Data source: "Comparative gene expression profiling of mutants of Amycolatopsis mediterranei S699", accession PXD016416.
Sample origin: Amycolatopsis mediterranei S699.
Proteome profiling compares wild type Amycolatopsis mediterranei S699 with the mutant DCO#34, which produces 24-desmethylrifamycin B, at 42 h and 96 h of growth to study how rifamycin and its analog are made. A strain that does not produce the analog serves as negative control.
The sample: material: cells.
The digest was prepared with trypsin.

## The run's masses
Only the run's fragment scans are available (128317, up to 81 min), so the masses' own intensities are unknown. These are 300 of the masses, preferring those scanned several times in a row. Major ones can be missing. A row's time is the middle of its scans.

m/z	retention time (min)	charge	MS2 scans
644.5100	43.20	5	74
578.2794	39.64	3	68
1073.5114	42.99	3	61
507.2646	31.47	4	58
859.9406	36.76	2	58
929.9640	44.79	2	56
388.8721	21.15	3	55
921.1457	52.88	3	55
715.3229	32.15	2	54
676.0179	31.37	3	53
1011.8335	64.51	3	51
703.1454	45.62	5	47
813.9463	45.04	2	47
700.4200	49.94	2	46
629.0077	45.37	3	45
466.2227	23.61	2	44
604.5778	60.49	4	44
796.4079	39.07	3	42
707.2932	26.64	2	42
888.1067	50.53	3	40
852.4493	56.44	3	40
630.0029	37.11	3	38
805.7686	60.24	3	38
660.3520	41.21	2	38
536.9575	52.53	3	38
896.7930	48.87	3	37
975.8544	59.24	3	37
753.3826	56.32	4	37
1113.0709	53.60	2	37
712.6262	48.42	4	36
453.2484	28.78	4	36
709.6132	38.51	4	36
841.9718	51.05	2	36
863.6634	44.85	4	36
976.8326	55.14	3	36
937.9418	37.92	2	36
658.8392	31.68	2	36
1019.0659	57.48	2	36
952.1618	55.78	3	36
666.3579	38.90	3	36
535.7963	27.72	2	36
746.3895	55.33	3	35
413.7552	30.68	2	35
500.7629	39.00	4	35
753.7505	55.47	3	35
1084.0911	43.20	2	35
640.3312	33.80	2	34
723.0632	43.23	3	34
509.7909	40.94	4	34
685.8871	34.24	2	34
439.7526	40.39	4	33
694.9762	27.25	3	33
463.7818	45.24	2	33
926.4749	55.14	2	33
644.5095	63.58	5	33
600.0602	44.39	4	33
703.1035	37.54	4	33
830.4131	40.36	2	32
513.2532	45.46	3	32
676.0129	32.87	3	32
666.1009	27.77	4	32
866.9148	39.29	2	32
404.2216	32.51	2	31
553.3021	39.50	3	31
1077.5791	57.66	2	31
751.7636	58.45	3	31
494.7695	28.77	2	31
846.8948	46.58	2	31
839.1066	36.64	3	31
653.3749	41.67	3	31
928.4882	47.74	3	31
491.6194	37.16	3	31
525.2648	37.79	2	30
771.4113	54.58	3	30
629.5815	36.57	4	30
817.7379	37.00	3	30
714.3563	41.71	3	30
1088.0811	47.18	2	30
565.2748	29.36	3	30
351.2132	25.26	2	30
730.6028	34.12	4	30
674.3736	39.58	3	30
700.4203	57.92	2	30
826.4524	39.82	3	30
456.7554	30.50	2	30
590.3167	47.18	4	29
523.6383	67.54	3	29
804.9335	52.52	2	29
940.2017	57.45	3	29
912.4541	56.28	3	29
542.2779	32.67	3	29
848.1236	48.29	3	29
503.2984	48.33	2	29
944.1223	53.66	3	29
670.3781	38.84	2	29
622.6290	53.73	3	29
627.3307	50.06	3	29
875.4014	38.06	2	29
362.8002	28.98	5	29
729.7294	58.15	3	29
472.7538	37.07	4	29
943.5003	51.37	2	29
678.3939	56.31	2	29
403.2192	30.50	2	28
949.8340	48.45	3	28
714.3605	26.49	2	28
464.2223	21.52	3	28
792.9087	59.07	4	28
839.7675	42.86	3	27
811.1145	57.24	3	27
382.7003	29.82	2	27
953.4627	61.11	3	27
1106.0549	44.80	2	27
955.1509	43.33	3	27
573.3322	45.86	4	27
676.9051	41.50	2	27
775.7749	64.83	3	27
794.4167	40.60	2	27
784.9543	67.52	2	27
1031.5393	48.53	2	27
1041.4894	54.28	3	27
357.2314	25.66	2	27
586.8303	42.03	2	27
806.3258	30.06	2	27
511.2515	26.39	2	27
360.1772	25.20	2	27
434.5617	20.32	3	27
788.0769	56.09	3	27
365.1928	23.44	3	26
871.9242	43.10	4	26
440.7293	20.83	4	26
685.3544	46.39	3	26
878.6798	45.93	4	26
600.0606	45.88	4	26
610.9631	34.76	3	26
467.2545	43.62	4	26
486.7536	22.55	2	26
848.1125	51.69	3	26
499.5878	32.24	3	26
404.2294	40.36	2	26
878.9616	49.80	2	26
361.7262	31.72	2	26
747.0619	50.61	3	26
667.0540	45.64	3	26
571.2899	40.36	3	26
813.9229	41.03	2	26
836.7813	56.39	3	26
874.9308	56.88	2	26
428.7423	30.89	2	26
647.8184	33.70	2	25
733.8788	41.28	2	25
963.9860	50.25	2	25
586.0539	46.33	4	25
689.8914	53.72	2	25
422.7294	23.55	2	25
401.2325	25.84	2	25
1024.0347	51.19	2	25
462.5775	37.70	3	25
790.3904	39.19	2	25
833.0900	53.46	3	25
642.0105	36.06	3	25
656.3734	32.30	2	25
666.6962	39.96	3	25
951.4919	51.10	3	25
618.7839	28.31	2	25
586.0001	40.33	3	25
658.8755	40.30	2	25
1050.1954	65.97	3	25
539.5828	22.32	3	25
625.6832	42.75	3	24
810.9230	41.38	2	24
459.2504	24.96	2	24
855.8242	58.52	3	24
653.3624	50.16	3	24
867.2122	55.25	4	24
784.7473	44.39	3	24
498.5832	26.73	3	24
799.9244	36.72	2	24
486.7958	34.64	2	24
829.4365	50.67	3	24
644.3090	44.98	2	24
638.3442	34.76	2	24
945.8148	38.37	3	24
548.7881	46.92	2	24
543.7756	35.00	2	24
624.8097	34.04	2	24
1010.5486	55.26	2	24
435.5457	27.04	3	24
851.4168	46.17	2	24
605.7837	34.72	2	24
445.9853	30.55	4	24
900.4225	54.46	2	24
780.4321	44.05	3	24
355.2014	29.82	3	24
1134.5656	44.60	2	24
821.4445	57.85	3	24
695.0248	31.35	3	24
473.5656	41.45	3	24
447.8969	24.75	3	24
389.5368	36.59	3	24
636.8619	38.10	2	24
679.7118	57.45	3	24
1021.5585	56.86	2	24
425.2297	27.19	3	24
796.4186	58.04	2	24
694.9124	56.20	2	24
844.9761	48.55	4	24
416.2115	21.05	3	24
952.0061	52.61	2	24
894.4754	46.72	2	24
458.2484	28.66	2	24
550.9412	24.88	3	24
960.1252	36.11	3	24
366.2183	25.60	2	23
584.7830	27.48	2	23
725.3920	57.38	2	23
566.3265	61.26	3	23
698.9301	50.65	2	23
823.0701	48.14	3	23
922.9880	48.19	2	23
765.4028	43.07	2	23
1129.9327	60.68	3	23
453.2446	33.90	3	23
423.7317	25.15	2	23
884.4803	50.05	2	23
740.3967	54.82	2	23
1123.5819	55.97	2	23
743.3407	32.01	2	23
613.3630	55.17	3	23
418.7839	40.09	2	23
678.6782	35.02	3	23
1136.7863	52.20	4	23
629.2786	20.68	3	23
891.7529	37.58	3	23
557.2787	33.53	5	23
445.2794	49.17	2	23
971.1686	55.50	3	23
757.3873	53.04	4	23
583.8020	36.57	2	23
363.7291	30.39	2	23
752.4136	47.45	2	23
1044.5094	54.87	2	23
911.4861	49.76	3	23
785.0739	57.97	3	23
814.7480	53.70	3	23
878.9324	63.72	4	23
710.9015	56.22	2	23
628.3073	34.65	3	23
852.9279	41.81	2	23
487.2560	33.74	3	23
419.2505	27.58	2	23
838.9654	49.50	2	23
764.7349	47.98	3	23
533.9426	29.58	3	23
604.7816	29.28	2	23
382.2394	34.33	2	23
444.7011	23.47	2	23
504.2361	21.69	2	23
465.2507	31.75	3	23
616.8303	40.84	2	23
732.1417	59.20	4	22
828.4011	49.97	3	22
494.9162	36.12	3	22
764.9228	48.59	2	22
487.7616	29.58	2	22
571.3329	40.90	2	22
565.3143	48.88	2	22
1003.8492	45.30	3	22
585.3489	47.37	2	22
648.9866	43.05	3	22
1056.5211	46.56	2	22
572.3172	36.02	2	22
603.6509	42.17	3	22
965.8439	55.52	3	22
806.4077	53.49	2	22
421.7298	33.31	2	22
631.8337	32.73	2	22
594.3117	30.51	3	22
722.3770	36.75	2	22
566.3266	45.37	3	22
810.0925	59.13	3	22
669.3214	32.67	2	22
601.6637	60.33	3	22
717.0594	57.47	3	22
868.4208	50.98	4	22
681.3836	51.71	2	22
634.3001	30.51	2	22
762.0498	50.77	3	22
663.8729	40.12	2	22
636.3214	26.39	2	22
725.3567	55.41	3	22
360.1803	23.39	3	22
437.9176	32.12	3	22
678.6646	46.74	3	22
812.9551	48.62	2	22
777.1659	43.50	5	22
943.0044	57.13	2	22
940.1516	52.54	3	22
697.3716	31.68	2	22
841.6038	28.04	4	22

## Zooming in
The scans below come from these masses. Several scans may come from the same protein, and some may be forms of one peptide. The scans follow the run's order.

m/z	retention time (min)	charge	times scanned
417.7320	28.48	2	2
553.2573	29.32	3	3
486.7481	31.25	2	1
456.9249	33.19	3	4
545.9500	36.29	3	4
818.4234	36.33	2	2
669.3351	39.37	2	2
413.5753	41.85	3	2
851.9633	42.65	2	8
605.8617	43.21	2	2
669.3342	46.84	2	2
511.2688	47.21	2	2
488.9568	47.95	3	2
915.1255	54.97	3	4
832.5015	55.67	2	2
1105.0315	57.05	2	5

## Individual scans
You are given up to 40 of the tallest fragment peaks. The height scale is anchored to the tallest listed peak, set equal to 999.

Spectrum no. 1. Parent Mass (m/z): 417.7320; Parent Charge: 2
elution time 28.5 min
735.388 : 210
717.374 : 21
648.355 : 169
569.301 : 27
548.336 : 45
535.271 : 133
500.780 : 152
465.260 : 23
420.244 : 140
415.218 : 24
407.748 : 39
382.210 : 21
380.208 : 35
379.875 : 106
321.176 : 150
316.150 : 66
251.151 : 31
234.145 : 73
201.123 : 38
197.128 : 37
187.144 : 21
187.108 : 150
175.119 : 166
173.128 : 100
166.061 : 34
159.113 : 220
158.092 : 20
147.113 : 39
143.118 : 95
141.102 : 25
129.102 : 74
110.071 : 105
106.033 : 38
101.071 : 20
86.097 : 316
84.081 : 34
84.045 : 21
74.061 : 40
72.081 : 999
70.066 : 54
Best match: VSLDVSSK, confident, 99%
Protein: Serine protease inhibitor serpin-like protein (RAM_33850, A0A9R0P2U0)
Peak labels:
m/z 72.081: imm. V
m/z 86.097: imm. L/I
m/z 159.113: a2
m/z 735.388: y7
m/z 648.355: y6
m/z 187.108: b2
m/z 321.176: y3
m/z 420.244: y4
m/z 535.271: y5
m/z 173.128: SL-CO internal
m/z 129.102: y1-H2O
m/z 234.145: y2
m/z 316.150: SLD internal
m/z 147.113: y1
m/z 201.123: SL internal
m/z 84.081: imm. K-NH3
m/z 415.218: b4
m/z 717.374: y7-H2O

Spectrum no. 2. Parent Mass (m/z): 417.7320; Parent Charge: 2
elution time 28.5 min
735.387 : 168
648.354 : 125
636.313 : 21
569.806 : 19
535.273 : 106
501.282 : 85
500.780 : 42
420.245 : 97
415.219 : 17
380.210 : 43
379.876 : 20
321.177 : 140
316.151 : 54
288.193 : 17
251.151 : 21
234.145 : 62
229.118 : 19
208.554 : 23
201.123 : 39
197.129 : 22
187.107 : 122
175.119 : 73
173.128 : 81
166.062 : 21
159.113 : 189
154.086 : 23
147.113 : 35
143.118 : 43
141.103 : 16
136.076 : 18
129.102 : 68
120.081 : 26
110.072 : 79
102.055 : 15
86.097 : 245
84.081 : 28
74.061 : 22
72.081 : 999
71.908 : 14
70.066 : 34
Same precursor as scan 1 and at about the same time. Shared peaks include scan 1's b4, y1, y2, y3, y4, y5, y6 and y7.
Best match: VSLDVSSK, confident, 99%
Protein: Serine protease inhibitor serpin-like protein (RAM_33850, A0A9R0P2U0)
Peak labels:
m/z 72.081: imm. V
m/z 86.097: imm. L/I
m/z 159.113: a2
m/z 735.387: y7
m/z 321.177: y3
m/z 648.354: y6
m/z 187.107: b2
m/z 535.273: y5
m/z 420.245: y4
m/z 173.128: SL-CO internal
m/z 129.102: y1-H2O
m/z 234.145: y2
m/z 316.151: SLD internal
m/z 201.123: SL internal
m/z 147.113: y1
m/z 84.081: imm. K-NH3
m/z 229.118: LD internal
m/z 415.219: b4

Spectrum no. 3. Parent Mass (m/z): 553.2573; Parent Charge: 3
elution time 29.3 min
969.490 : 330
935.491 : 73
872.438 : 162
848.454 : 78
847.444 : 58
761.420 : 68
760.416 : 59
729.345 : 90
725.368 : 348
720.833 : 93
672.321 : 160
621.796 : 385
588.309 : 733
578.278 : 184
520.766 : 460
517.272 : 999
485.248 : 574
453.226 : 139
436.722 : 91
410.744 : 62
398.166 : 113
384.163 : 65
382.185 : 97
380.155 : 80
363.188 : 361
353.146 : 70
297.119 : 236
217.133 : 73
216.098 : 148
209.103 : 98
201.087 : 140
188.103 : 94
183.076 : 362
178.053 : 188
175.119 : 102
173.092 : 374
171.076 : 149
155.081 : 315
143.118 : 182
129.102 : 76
Best match: EANTSDAPFHAPSGTR, confident, 99%
Protein: Serine protease inhibitor serpin-like protein (RAM_33850, A0A9R0P2U0)
Peak labels:
m/z 517.272: y5
m/z 588.309: y6
m/z 485.248: y9²⁺
m/z 520.766: y10²⁺
m/z 621.796: y12²⁺
m/z 173.092: a2
m/z 183.076: b2-H2O
m/z 363.188: y7²⁺
m/z 725.368: y7
m/z 969.490: y9
m/z 297.119: b3-H2O
m/z 578.278: y11²⁺
m/z 872.438: y8
m/z 672.321: y13²⁺
m/z 216.098: NT internal
m/z 201.087: b2
m/z 453.226: APFH internal
m/z 398.166: b4-H2O
m/z 175.119: y1
m/z 209.103: HA internal
m/z 382.185: PFH internal
m/z 188.103: NT-CO internal
m/z 720.833: y14-NH3²⁺
m/z 436.722: y8²⁺
m/z 729.345: y14²⁺

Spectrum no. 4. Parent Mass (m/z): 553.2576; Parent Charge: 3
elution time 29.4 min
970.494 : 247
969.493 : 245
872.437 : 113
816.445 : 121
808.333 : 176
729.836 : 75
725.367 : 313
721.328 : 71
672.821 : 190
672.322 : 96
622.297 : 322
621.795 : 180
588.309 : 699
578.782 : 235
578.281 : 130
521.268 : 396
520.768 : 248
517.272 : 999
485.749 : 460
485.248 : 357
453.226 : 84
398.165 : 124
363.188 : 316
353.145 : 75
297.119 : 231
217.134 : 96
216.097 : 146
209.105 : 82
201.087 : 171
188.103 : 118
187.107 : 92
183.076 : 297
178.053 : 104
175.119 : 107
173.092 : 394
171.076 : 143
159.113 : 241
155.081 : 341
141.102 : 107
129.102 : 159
Same precursor as scan 3 and at about the same time. Shared peaks include scan 3's y7²⁺, y8, y9, y9²⁺, y10²⁺, y11²⁺, y12²⁺ and y13²⁺.
Best match: EANTSDAPFHAPSGTR, confident, 99%
Protein: Serine protease inhibitor serpin-like protein (RAM_33850, A0A9R0P2U0)
Peak labels:
m/z 517.272: y5
m/z 588.309: y6
m/z 173.092: a2
m/z 485.248: y9²⁺
m/z 363.188: y7²⁺
m/z 725.367: y7
m/z 183.076: b2-H2O
m/z 520.768: y10²⁺
m/z 970.494: y9 isotope
m/z 969.493: y9
m/z 297.119: b3-H2O
m/z 621.795: y12²⁺
m/z 201.087: b2
m/z 216.097: NT internal
m/z 578.281: y11²⁺
m/z 398.165: b4-H2O
m/z 188.103: NT-CO internal
m/z 872.437: y8
m/z 175.119: y1
m/z 672.322: y13²⁺
m/z 453.226: APFH internal
m/z 209.105: HA internal

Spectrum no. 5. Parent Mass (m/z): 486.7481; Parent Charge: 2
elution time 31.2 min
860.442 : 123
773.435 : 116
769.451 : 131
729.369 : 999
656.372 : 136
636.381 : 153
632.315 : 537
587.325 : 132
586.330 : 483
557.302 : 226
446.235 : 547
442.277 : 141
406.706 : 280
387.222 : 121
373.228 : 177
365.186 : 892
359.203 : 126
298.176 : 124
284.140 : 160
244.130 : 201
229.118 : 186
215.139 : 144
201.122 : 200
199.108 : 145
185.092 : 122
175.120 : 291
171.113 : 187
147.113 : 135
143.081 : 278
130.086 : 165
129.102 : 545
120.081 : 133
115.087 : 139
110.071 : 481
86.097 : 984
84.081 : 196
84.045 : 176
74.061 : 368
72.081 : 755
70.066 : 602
Best match: AATPWSPSR, confident, 99%
Protein: Alanine-rich protein (RAM_30630, A0A9R0P1M9)
Peak labels:
m/z 729.369: y6
m/z 365.186: y6²⁺
m/z 70.066: imm. P
m/z 446.235: y4
m/z 632.315: y5
m/z 74.061: imm. T
m/z 175.120: y1
m/z 406.706: y7-H2O²⁺
m/z 143.081: b2
m/z 244.130: b3
m/z 171.113: TP-CO internal
m/z 284.140: PW internal
m/z 199.108: TP internal
m/z 115.087: a2
m/z 359.203: y3
m/z 185.092: SP internal

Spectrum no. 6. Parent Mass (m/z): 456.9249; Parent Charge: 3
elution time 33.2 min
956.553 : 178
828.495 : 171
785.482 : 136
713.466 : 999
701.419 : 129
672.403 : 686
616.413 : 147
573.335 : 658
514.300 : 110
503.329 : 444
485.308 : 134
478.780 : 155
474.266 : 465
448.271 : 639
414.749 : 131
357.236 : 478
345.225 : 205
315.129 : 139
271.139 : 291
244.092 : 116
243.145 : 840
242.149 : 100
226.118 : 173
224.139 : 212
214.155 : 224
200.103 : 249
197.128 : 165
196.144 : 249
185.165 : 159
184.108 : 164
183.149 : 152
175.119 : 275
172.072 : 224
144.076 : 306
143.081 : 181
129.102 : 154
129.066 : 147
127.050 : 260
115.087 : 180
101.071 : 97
Best match: unassigned

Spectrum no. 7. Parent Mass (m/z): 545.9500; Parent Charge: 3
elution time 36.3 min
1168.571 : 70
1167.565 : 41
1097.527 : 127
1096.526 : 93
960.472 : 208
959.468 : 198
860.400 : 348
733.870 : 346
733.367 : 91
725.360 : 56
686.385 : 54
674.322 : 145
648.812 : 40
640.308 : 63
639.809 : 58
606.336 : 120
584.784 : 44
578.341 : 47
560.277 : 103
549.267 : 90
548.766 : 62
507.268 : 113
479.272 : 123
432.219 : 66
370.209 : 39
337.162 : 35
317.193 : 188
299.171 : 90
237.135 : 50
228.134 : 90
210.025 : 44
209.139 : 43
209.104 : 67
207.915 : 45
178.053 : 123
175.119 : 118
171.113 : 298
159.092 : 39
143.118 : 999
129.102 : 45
Best match: AVGLQAHVWNGADAAR, confident, 99%
Protein: Hydrolase of the HAD superfamily protein (RAM_46550, A0A9R0UEP6)
Peak labels:
m/z 143.118: a2
m/z 860.400: y8
m/z 171.113: b2
m/z 960.472: y9 isotope
m/z 959.468: y9
m/z 317.193: y3
m/z 674.322: y7
m/z 1097.527: y10 isotope
m/z 175.119: y1
m/z 560.277: y6
m/z 1096.526: y10
m/z 733.367: y14²⁺
m/z 299.171: GLQ internal
m/z 228.134: b3
m/z 209.104: AH internal
m/z 432.219: y4
m/z 548.766: y10²⁺
m/z 237.135: HV internal
m/z 209.139: HV-CO internal
m/z 1167.565: y11
m/z 159.092: imm. W
m/z 370.209: GLQA internal
m/z 337.162: QAH internal

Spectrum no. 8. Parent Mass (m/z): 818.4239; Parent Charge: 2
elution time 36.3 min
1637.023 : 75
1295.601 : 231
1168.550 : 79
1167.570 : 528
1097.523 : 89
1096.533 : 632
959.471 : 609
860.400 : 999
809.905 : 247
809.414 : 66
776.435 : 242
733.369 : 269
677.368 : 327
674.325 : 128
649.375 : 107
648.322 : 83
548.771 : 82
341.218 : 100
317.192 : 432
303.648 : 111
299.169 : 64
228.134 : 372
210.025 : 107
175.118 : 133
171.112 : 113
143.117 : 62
Same neutral mass as scan 7, in a different charge state and at about the same time. Shared peaks include scan 7's y3, y7, y8, y9, y10, y10²⁺, y11 and y14²⁺.
Best match: AVGLQAHVWNGADAAR, confident, 99%
Protein: Hydrolase of the HAD superfamily protein (RAM_46550, A0A9R0UEP6)
Peak labels:
m/z 860.400: y8
m/z 1096.533: y10
m/z 959.471: y9
m/z 1167.570: y11
m/z 317.192: y3
m/z 228.134: b3
m/z 677.368: b7
m/z 733.369: y14²⁺
m/z 809.905: precursor-NH3²⁺
m/z 776.435: b8
m/z 1295.601: y12
m/z 175.118: y1
m/z 674.325: y7
m/z 171.112: b2
m/z 649.375: a7
m/z 341.218: b4
m/z 648.322: y12²⁺
m/z 548.771: y10²⁺
m/z 809.414: precursor-H2O²⁺
m/z 299.169: GLQ internal
m/z 143.117: a2

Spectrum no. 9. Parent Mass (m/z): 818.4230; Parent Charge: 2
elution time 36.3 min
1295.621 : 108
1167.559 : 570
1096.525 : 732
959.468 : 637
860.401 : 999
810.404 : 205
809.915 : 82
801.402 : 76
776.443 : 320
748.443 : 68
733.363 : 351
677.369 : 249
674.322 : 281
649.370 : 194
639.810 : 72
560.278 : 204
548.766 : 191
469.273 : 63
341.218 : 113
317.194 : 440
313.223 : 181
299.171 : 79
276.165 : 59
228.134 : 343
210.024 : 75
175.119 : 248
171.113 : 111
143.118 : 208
Same precursor as scan 8 and at about the same time. The peaks in common include scan 8's y7, y8, y9, y10, y10²⁺, y11, y12 and y14²⁺.
Best match: AVGLQAHVWNGADAAR, confident, 99%
Protein: Hydrolase of the HAD superfamily protein (RAM_46550, A0A9R0UEP6)
Peak labels:
m/z 860.401: y8
m/z 1096.525: y10
m/z 959.468: y9
m/z 1167.559: y11
m/z 317.194: y3
m/z 733.363: y14²⁺
m/z 228.134: b3
m/z 776.443: b8
m/z 674.322: y7
m/z 677.369: b7
m/z 175.119: y1
m/z 143.118: a2
m/z 560.278: y6
m/z 548.766: y10²⁺
m/z 313.223: a4
m/z 341.218: b4
m/z 171.113: b2
m/z 1295.621: y12
m/z 809.915: precursor-NH3²⁺
m/z 299.171: GLQ internal
m/z 639.810: y12-NH3²⁺
m/z 748.443: a8
m/z 469.273: b5

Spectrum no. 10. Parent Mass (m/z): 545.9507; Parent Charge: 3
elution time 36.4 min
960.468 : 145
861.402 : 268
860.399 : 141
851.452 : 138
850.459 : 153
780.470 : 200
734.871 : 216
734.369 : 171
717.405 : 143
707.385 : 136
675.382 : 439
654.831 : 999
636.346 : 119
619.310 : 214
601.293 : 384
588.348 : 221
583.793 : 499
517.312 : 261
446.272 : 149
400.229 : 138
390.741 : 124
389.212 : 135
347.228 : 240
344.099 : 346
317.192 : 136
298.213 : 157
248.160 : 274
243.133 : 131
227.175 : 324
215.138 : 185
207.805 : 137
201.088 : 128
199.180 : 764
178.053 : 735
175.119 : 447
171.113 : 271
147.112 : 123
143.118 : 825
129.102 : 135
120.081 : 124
Same neutral mass as scan 9, in a different charge state and at about the same time. The peaks in common include that scan's b2, y1, y3 and y8.
Best match: AVGLQAHVWNGADAAR, probable, 90%
Protein: Hydrolase of the HAD superfamily protein (RAM_46550, A0A9R0UEP6)
Peak labels:
m/z 143.118: a2
m/z 175.119: y1
m/z 171.113: b2
m/z 860.399: y8
m/z 317.192: y3

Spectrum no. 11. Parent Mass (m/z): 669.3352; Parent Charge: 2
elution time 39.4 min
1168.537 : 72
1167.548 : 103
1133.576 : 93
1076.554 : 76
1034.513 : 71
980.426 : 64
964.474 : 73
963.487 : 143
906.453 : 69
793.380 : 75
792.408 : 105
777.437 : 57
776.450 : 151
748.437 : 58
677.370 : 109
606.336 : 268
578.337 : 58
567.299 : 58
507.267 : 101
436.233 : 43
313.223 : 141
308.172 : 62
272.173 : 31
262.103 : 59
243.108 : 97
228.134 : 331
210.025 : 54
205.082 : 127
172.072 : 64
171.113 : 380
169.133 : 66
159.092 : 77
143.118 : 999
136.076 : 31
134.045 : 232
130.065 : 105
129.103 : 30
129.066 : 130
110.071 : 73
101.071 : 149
Relative to scan 7, this peptide measures about 298.17 Da lighter. Recurring here: that scan's b2 and b3. Shifted by that mass: that scan's y4 to 134.045 (y1 here), y6 to 262.103 (y3 here).
Best match: AVGLQAHVWNGAD, confident, 98%
Protein: Hydrolase of the HAD superfamily protein (RAM_46550, A0A9R0UEP6)
Peak labels:
m/z 143.118: a2
m/z 171.113: b2
m/z 228.134: b3
m/z 134.045: y1
m/z 776.450: b8
m/z 101.071: imm. Q
m/z 129.066: GA internal
m/z 205.082: y2
m/z 677.370: b7
m/z 1167.548: y11
m/z 243.108: NGA internal
m/z 1133.576: b11
m/z 159.092: imm. W
m/z 1076.554: b10
m/z 110.071: imm. H
m/z 172.072: NG internal
m/z 980.426: y9-NH3
m/z 308.172: AHV internal
m/z 262.103: y3
m/z 567.299: b11²⁺
m/z 436.233: QAHV internal

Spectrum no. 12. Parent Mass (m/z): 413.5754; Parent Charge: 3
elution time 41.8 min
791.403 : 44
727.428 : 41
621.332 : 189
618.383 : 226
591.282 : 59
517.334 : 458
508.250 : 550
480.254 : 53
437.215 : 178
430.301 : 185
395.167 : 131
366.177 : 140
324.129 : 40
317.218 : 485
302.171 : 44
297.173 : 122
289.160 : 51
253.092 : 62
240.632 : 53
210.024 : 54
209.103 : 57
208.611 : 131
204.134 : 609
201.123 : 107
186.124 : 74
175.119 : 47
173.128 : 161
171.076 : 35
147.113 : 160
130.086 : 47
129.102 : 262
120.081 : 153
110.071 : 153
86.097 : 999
Best match: LDHAALTSLLGK, confident, 99%
Protein: Serine protease inhibitor serpin-like protein (RAM_33850, A0A9R0P2U0)
Peak labels:
m/z 86.097: imm. L/I
m/z 204.134: y2
m/z 508.250: b5
m/z 317.218: y3
m/z 517.334: y5
m/z 129.102: y1-H2O
m/z 618.383: y6
m/z 621.332: b6
m/z 430.301: y4
m/z 437.215: b4
m/z 147.113: y1
m/z 110.071: imm. H
m/z 366.177: b3
m/z 395.167: DHAA internal
m/z 201.123: a2
m/z 186.124: y2-H2O
m/z 253.092: DH internal
m/z 209.103: HA internal
m/z 480.254: a5
m/z 130.086: y1-NH3
m/z 302.171: LTS internal
m/z 791.403: b8-H2O
m/z 324.129: DHA internal

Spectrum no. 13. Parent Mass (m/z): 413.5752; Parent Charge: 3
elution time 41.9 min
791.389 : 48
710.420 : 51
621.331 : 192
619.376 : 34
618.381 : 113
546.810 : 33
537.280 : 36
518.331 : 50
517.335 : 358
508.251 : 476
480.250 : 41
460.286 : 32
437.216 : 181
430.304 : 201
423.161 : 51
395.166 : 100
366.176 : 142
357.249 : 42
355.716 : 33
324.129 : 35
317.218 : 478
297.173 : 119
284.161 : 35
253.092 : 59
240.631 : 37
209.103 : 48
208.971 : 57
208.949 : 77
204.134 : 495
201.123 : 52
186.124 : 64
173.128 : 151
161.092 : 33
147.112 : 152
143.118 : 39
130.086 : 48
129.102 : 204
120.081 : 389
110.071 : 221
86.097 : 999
Same precursor as scan 12 and at about the same time. Recurring here: that scan's b5, b6, y1, y2, y3, y4, y5 and y6.
Best match: LDHAALTSLLGK, confident, 99%
Protein: Serine protease inhibitor serpin-like protein (RAM_33850, A0A9R0P2U0)
Peak labels:
m/z 86.097: imm. L/I
m/z 204.134: y2
m/z 317.218: y3
m/z 508.251: b5
m/z 517.335: y5
m/z 110.071: imm. H
m/z 129.102: y1-H2O
m/z 430.304: y4
m/z 621.331: b6
m/z 437.216: b4
m/z 147.112: y1
m/z 366.176: b3
m/z 618.381: y6
m/z 395.166: DHAA internal
m/z 186.124: y2-H2O
m/z 253.092: DH internal
m/z 201.123: a2
m/z 130.086: y1-NH3
m/z 209.103: HA internal
m/z 324.129: DHA internal
m/z 546.810: b11²⁺

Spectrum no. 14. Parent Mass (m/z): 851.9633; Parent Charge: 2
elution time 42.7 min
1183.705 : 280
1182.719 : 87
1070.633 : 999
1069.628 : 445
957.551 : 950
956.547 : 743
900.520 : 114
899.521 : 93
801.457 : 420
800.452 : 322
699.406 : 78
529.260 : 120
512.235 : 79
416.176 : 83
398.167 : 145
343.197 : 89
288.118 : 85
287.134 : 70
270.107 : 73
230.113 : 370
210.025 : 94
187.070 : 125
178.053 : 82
Best match: not identified

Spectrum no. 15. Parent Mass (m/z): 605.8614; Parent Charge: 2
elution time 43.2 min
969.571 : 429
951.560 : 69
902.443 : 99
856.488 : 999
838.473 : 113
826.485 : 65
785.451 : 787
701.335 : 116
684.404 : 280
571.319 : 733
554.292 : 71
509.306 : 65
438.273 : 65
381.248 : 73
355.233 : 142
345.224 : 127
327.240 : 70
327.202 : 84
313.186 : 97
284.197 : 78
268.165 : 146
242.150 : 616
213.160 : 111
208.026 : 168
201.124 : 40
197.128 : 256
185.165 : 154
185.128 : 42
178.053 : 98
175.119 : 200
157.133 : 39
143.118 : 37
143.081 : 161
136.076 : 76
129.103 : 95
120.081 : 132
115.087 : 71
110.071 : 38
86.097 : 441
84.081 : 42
Best match: AAVLATLPEGIR, confident, 99%
Protein: Alanine-rich protein (RAM_30630, A0A9R0P1M9)
Peak labels:
m/z 856.488: y8
m/z 785.451: y7
m/z 571.319: y5
m/z 242.150: b3
m/z 86.097: imm. L/I
m/z 969.571: y9
m/z 684.404: y6
m/z 175.119: y1
m/z 143.081: b2
m/z 185.165: VL-CO internal
m/z 355.233: b4
m/z 345.224: y3
m/z 838.473: y8-H2O
m/z 213.160: VL internal
m/z 284.197: AVL internal
m/z 115.087: a2
m/z 554.292: y5-NH3
m/z 327.240: a4
m/z 951.560: y9-H2O
m/z 509.306: b6-H2O
m/z 185.128: LA internal
m/z 157.133: LA-CO internal

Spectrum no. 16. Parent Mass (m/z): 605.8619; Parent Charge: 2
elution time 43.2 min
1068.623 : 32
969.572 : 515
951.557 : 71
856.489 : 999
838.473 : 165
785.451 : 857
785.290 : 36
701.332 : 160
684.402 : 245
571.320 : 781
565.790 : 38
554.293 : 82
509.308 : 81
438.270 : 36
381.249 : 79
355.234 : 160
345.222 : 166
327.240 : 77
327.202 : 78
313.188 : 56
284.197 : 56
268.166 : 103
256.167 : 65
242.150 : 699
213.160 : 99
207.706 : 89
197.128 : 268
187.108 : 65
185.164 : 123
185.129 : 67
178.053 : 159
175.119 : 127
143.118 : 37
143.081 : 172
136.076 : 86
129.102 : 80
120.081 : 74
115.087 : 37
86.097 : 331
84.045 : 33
The same precursor as scan 15 and at about the same time. The peaks in common include that scan's b4, y1, y3, y5, y6, y7, y8 and y9.
Best match: AAVLATLPEGIR, confident, 99%
Protein: Alanine-rich protein (RAM_30630, A0A9R0P1M9)
Peak labels:
m/z 856.489: y8
m/z 785.451: y7
m/z 571.320: y5
m/z 242.150: b3
m/z 969.572: y9
m/z 86.097: imm. L/I
m/z 684.402: y6
m/z 143.081: b2
m/z 345.222: y3
m/z 838.473: y8-H2O
m/z 355.234: b4
m/z 175.119: y1
m/z 185.164: VL-CO internal
m/z 213.160: VL internal
m/z 554.293: y5-NH3
m/z 509.308: b6-H2O
m/z 327.240: a4
m/z 951.557: y9-H2O
m/z 185.129: LA internal
m/z 284.197: AVL internal
m/z 115.087: a2
m/z 84.045: imm. E-H2O

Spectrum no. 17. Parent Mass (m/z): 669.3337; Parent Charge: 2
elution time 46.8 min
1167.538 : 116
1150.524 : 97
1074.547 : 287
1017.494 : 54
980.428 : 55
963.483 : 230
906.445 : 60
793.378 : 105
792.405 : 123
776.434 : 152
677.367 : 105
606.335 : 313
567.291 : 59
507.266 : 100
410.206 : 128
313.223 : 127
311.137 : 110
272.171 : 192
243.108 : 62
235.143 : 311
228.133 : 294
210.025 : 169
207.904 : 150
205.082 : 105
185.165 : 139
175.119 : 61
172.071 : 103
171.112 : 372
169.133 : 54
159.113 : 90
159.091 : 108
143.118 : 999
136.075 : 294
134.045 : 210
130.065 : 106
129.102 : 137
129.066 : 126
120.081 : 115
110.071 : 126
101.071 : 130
The same precursor as scan 11, but 7 min later. Shared peaks include scan 11's b2, b3, b7, b8, b11²⁺, y1, y2 and y11.
Best match: AVGLQAHVWNGAD, confident, 99%
Protein: Hydrolase of the HAD superfamily protein (RAM_46550, A0A9R0UEP6)
Peak labels:
m/z 143.118: a2
m/z 171.112: b2
m/z 228.133: b3
m/z 134.045: y1
m/z 776.434: b8
m/z 101.071: imm. Q
m/z 110.071: imm. H
m/z 129.066: GA internal
m/z 1167.538: y11
m/z 159.091: imm. W
m/z 677.367: b7
m/z 205.082: y2
m/z 172.071: NG internal
m/z 1150.524: y11-NH3
m/z 243.108: NGA internal
m/z 567.291: b11²⁺
m/z 980.428: y9-NH3

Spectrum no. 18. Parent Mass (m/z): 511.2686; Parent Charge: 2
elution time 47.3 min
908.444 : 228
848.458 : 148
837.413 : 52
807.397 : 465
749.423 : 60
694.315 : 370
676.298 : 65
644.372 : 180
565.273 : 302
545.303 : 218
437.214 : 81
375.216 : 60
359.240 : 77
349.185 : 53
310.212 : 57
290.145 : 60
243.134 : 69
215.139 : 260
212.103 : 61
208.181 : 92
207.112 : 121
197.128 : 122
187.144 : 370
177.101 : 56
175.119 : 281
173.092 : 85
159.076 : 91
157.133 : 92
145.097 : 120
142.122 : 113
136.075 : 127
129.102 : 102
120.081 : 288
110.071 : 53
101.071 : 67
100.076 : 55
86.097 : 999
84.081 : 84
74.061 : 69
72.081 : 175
Best match: LTLEQFDR, confident, 99%
Protein: DUF402 domain-containing protein (RAM_11090, A0A9R0U7K4)
Peak labels:
m/z 86.097: imm. L/I
m/z 807.397: y6
m/z 187.144: a2
m/z 694.315: y5
m/z 565.273: y4
m/z 120.081: imm. F
m/z 175.119: y1
m/z 215.139: b2
m/z 908.444: y7
m/z 197.128: b2-H2O
m/z 437.214: y3
m/z 243.134: LE internal
m/z 74.061: imm. T
m/z 101.071: imm. Q
m/z 676.298: y5-H2O
m/z 290.145: y2
m/z 310.212: b3-H2O

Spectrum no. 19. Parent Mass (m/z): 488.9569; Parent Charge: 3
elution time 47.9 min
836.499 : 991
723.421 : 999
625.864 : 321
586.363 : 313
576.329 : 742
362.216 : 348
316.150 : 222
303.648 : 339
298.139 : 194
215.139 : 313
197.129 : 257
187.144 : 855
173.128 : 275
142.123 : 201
Best match: LTVSEVLHQAVLR, probable, 90%
Protein: Serine protease inhibitor serpin-like protein (RAM_33850, A0A9R0P2U0)
Peak labels:
m/z 723.421: y6
m/z 187.144: a2
m/z 576.329: y10²⁺
m/z 362.216: y6²⁺
m/z 625.864: y11²⁺
m/z 215.139: b2
m/z 586.363: y5
m/z 197.129: b2-H2O
m/z 316.150: VSE internal
m/z 298.139: VSE-H2O internal

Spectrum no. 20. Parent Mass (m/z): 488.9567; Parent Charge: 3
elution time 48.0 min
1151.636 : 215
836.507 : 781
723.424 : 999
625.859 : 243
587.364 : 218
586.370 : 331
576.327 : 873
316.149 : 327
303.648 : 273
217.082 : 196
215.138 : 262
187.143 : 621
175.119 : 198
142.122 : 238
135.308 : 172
The same precursor as scan 19 and at about the same time. Shared peaks include scan 19's b2, y5, y6, y10²⁺ and y11²⁺.
Best match: LTVSEVLHQAVLR, confident, 99%
Protein: Serine protease inhibitor serpin-like protein (RAM_33850, A0A9R0P2U0)
Peak labels:
m/z 723.424: y6
m/z 576.327: y10²⁺
m/z 836.507: y7
m/z 187.143: a2
m/z 586.370: y5
m/z 316.149: VSE internal
m/z 215.138: b2
m/z 625.859: y11²⁺
m/z 1151.636: y10
m/z 175.119: y1
m/z 217.082: SE internal

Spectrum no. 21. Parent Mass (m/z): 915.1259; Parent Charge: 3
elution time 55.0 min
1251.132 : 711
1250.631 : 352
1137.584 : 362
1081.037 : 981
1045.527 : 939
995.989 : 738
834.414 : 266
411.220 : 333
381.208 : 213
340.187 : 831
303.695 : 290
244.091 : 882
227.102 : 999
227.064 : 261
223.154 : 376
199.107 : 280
Best match: DQPELAVANTLWADDRLPLEDSFK, probable, 90%
Protein: Serine protease inhibitor serpin-like protein (RAM_33850, A0A9R0P2U0)
Peak labels:
m/z 227.102: PE internal
m/z 1081.037: y19²⁺
m/z 1045.527: y18²⁺
m/z 244.091: b2
m/z 340.187: PEL internal
m/z 995.989: y17²⁺
m/z 1251.132: y22²⁺ isotope
m/z 1137.584: y20²⁺
m/z 1250.631: y22²⁺
m/z 411.220: PELA internal
m/z 199.107: PE-CO internal
m/z 227.064: b2-NH3
m/z 381.208: y3

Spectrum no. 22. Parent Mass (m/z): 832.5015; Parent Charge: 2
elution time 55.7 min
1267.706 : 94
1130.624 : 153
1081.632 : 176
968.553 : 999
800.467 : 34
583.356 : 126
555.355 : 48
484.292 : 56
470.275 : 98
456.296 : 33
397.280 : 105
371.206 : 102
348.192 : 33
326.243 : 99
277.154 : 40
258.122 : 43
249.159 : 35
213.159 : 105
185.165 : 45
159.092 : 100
Best match: VLLAWLPAGTPIIGSR, probable, 90%
Protein: DUF402 domain-containing protein (RAM_11090, A0A9R0U7K4)
Peak labels:
m/z 968.553: y10
m/z 1081.632: y11
m/z 583.356: b5
m/z 397.280: b4
m/z 213.159: b2
m/z 371.206: LAW internal
m/z 159.092: imm. W
m/z 326.243: b3
m/z 1267.706: y12
m/z 484.292: LLAW internal
m/z 185.165: a2
m/z 258.122: AW internal
m/z 800.467: y8

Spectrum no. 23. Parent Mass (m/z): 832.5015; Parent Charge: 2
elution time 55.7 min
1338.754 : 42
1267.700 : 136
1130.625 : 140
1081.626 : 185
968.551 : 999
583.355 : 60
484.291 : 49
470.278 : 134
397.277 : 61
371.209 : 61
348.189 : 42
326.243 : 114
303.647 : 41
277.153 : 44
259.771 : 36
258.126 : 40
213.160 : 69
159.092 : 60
Same precursor as scan 22 and at about the same time. The peaks in common include scan 22's b2, b3, b4, b5, y10, y11 and y12.
Best match: VLLAWLPAGTPIIGSR, probable, 90%
Protein: DUF402 domain-containing protein (RAM_11090, A0A9R0U7K4)
Peak labels:
m/z 968.551: y10
m/z 1081.626: y11
m/z 1267.700: y12
m/z 326.243: b3
m/z 213.160: b2
m/z 397.277: b4
m/z 583.355: b5
m/z 159.092: imm. W
m/z 484.291: LLAW internal
m/z 1338.754: y13

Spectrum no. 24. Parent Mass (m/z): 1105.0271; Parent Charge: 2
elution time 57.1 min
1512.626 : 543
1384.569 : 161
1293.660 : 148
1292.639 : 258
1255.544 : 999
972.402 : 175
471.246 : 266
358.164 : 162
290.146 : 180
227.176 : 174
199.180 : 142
Best match: LLLDELGAEPADC[+57.0215]LFFDDR, probable, 90%
Protein: Hydrolase of the HAD superfamily protein (RAM_46550, A0A9R0UEP6)
Peak labels:
m/z 1255.544: y10
m/z 1512.626: y13
m/z 471.246: LLDE internal
m/z 290.146: y2
m/z 227.176: b2
m/z 1384.569: y11
m/z 199.180: a2

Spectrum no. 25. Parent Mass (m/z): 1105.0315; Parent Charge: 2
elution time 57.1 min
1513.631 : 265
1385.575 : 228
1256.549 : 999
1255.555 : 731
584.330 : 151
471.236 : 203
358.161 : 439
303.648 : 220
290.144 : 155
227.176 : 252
Same precursor as scan 24 and at about the same time. The peaks in common include that scan's b2, y2 and y10.
Best match: LLLDELGAEPADC[+57.0215]LFFDDR, possible, 60%
Protein: Hydrolase of the HAD superfamily protein (RAM_46550, A0A9R0UEP6), if the peptide is right
Peak labels:
m/z 1256.549: y10 isotope
m/z 1255.555: y10
m/z 358.161: LDE internal
m/z 227.176: b2
m/z 290.144: y2
m/z 584.330: b5

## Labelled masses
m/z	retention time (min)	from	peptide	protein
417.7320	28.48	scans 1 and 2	VSLDVSSK	Serine protease inhibitor serpin-like protein (A0A9R0P2U0)
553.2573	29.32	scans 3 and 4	EANTSDAPFHAPSGTR	Serine protease inhibitor serpin-like protein (A0A9R0P2U0)
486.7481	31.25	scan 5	AATPWSPSR	Alanine-rich protein (A0A9R0P1M9)
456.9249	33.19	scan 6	unknown	-
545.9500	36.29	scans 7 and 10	AVGLQAHVWNGADAAR	Hydrolase of the HAD superfamily protein (A0A9R0UEP6)
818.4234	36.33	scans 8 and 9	AVGLQAHVWNGADAAR	Hydrolase of the HAD superfamily protein (A0A9R0UEP6)
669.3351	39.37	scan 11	AVGLQAHVWNGAD	Hydrolase of the HAD superfamily protein (A0A9R0UEP6)
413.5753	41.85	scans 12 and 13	LDHAALTSLLGK	Serine protease inhibitor serpin-like protein (A0A9R0P2U0)
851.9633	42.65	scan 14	unknown	-
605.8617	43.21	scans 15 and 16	AAVLATLPEGIR	Alanine-rich protein (A0A9R0P1M9)
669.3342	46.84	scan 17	AVGLQAHVWNGAD	Hydrolase of the HAD superfamily protein (A0A9R0UEP6)
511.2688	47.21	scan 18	LTLEQFDR	DUF402 domain-containing protein (A0A9R0U7K4)
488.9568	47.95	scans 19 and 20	LTVSEVLHQAVLR	Serine protease inhibitor serpin-like protein (A0A9R0P2U0)
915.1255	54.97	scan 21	DQPELAVANTLWADDRLPLEDSFK	Serine protease inhibitor serpin-like protein (A0A9R0P2U0)
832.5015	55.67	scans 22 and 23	VLLAWLPAGTPIIGSR	DUF402 domain-containing protein (A0A9R0U7K4)
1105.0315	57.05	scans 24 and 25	LLLDELGAEPADC[+57.0215]LFFDDR	Hydrolase of the HAD superfamily protein (A0A9R0UEP6)

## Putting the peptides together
- Scans 1, 2, 3, 4, 12, 13, 19, 20 and 21: 5 peptides of Serine protease inhibitor serpin-like protein (RAM_33850, A0A9R0P2U0). These scans cover residues 78-101, 173-188, 236-247, 260-267 and 296-308 of its 364 residues.
- Scans 5, 15 and 16: 2 peptides of Alanine-rich protein (RAM_30630, A0A9R0P1M9). These scans cover residues 40-48 and 252-263 of its 375 residues.
- Scans 7, 8, 9, 10, 11, 17 and 24: 3 peptides of Hydrolase of the HAD superfamily protein (RAM_46550, A0A9R0UEP6). These scans cover residues 146-164 and 173-188 of its 192 residues. Scan 25 may belong here too.
- Scans 18, 22 and 23: 2 peptides of DUF402 domain-containing protein (RAM_11090, A0A9R0U7K4). These scans cover residues 27-42 and 148-155 of its 205 residues.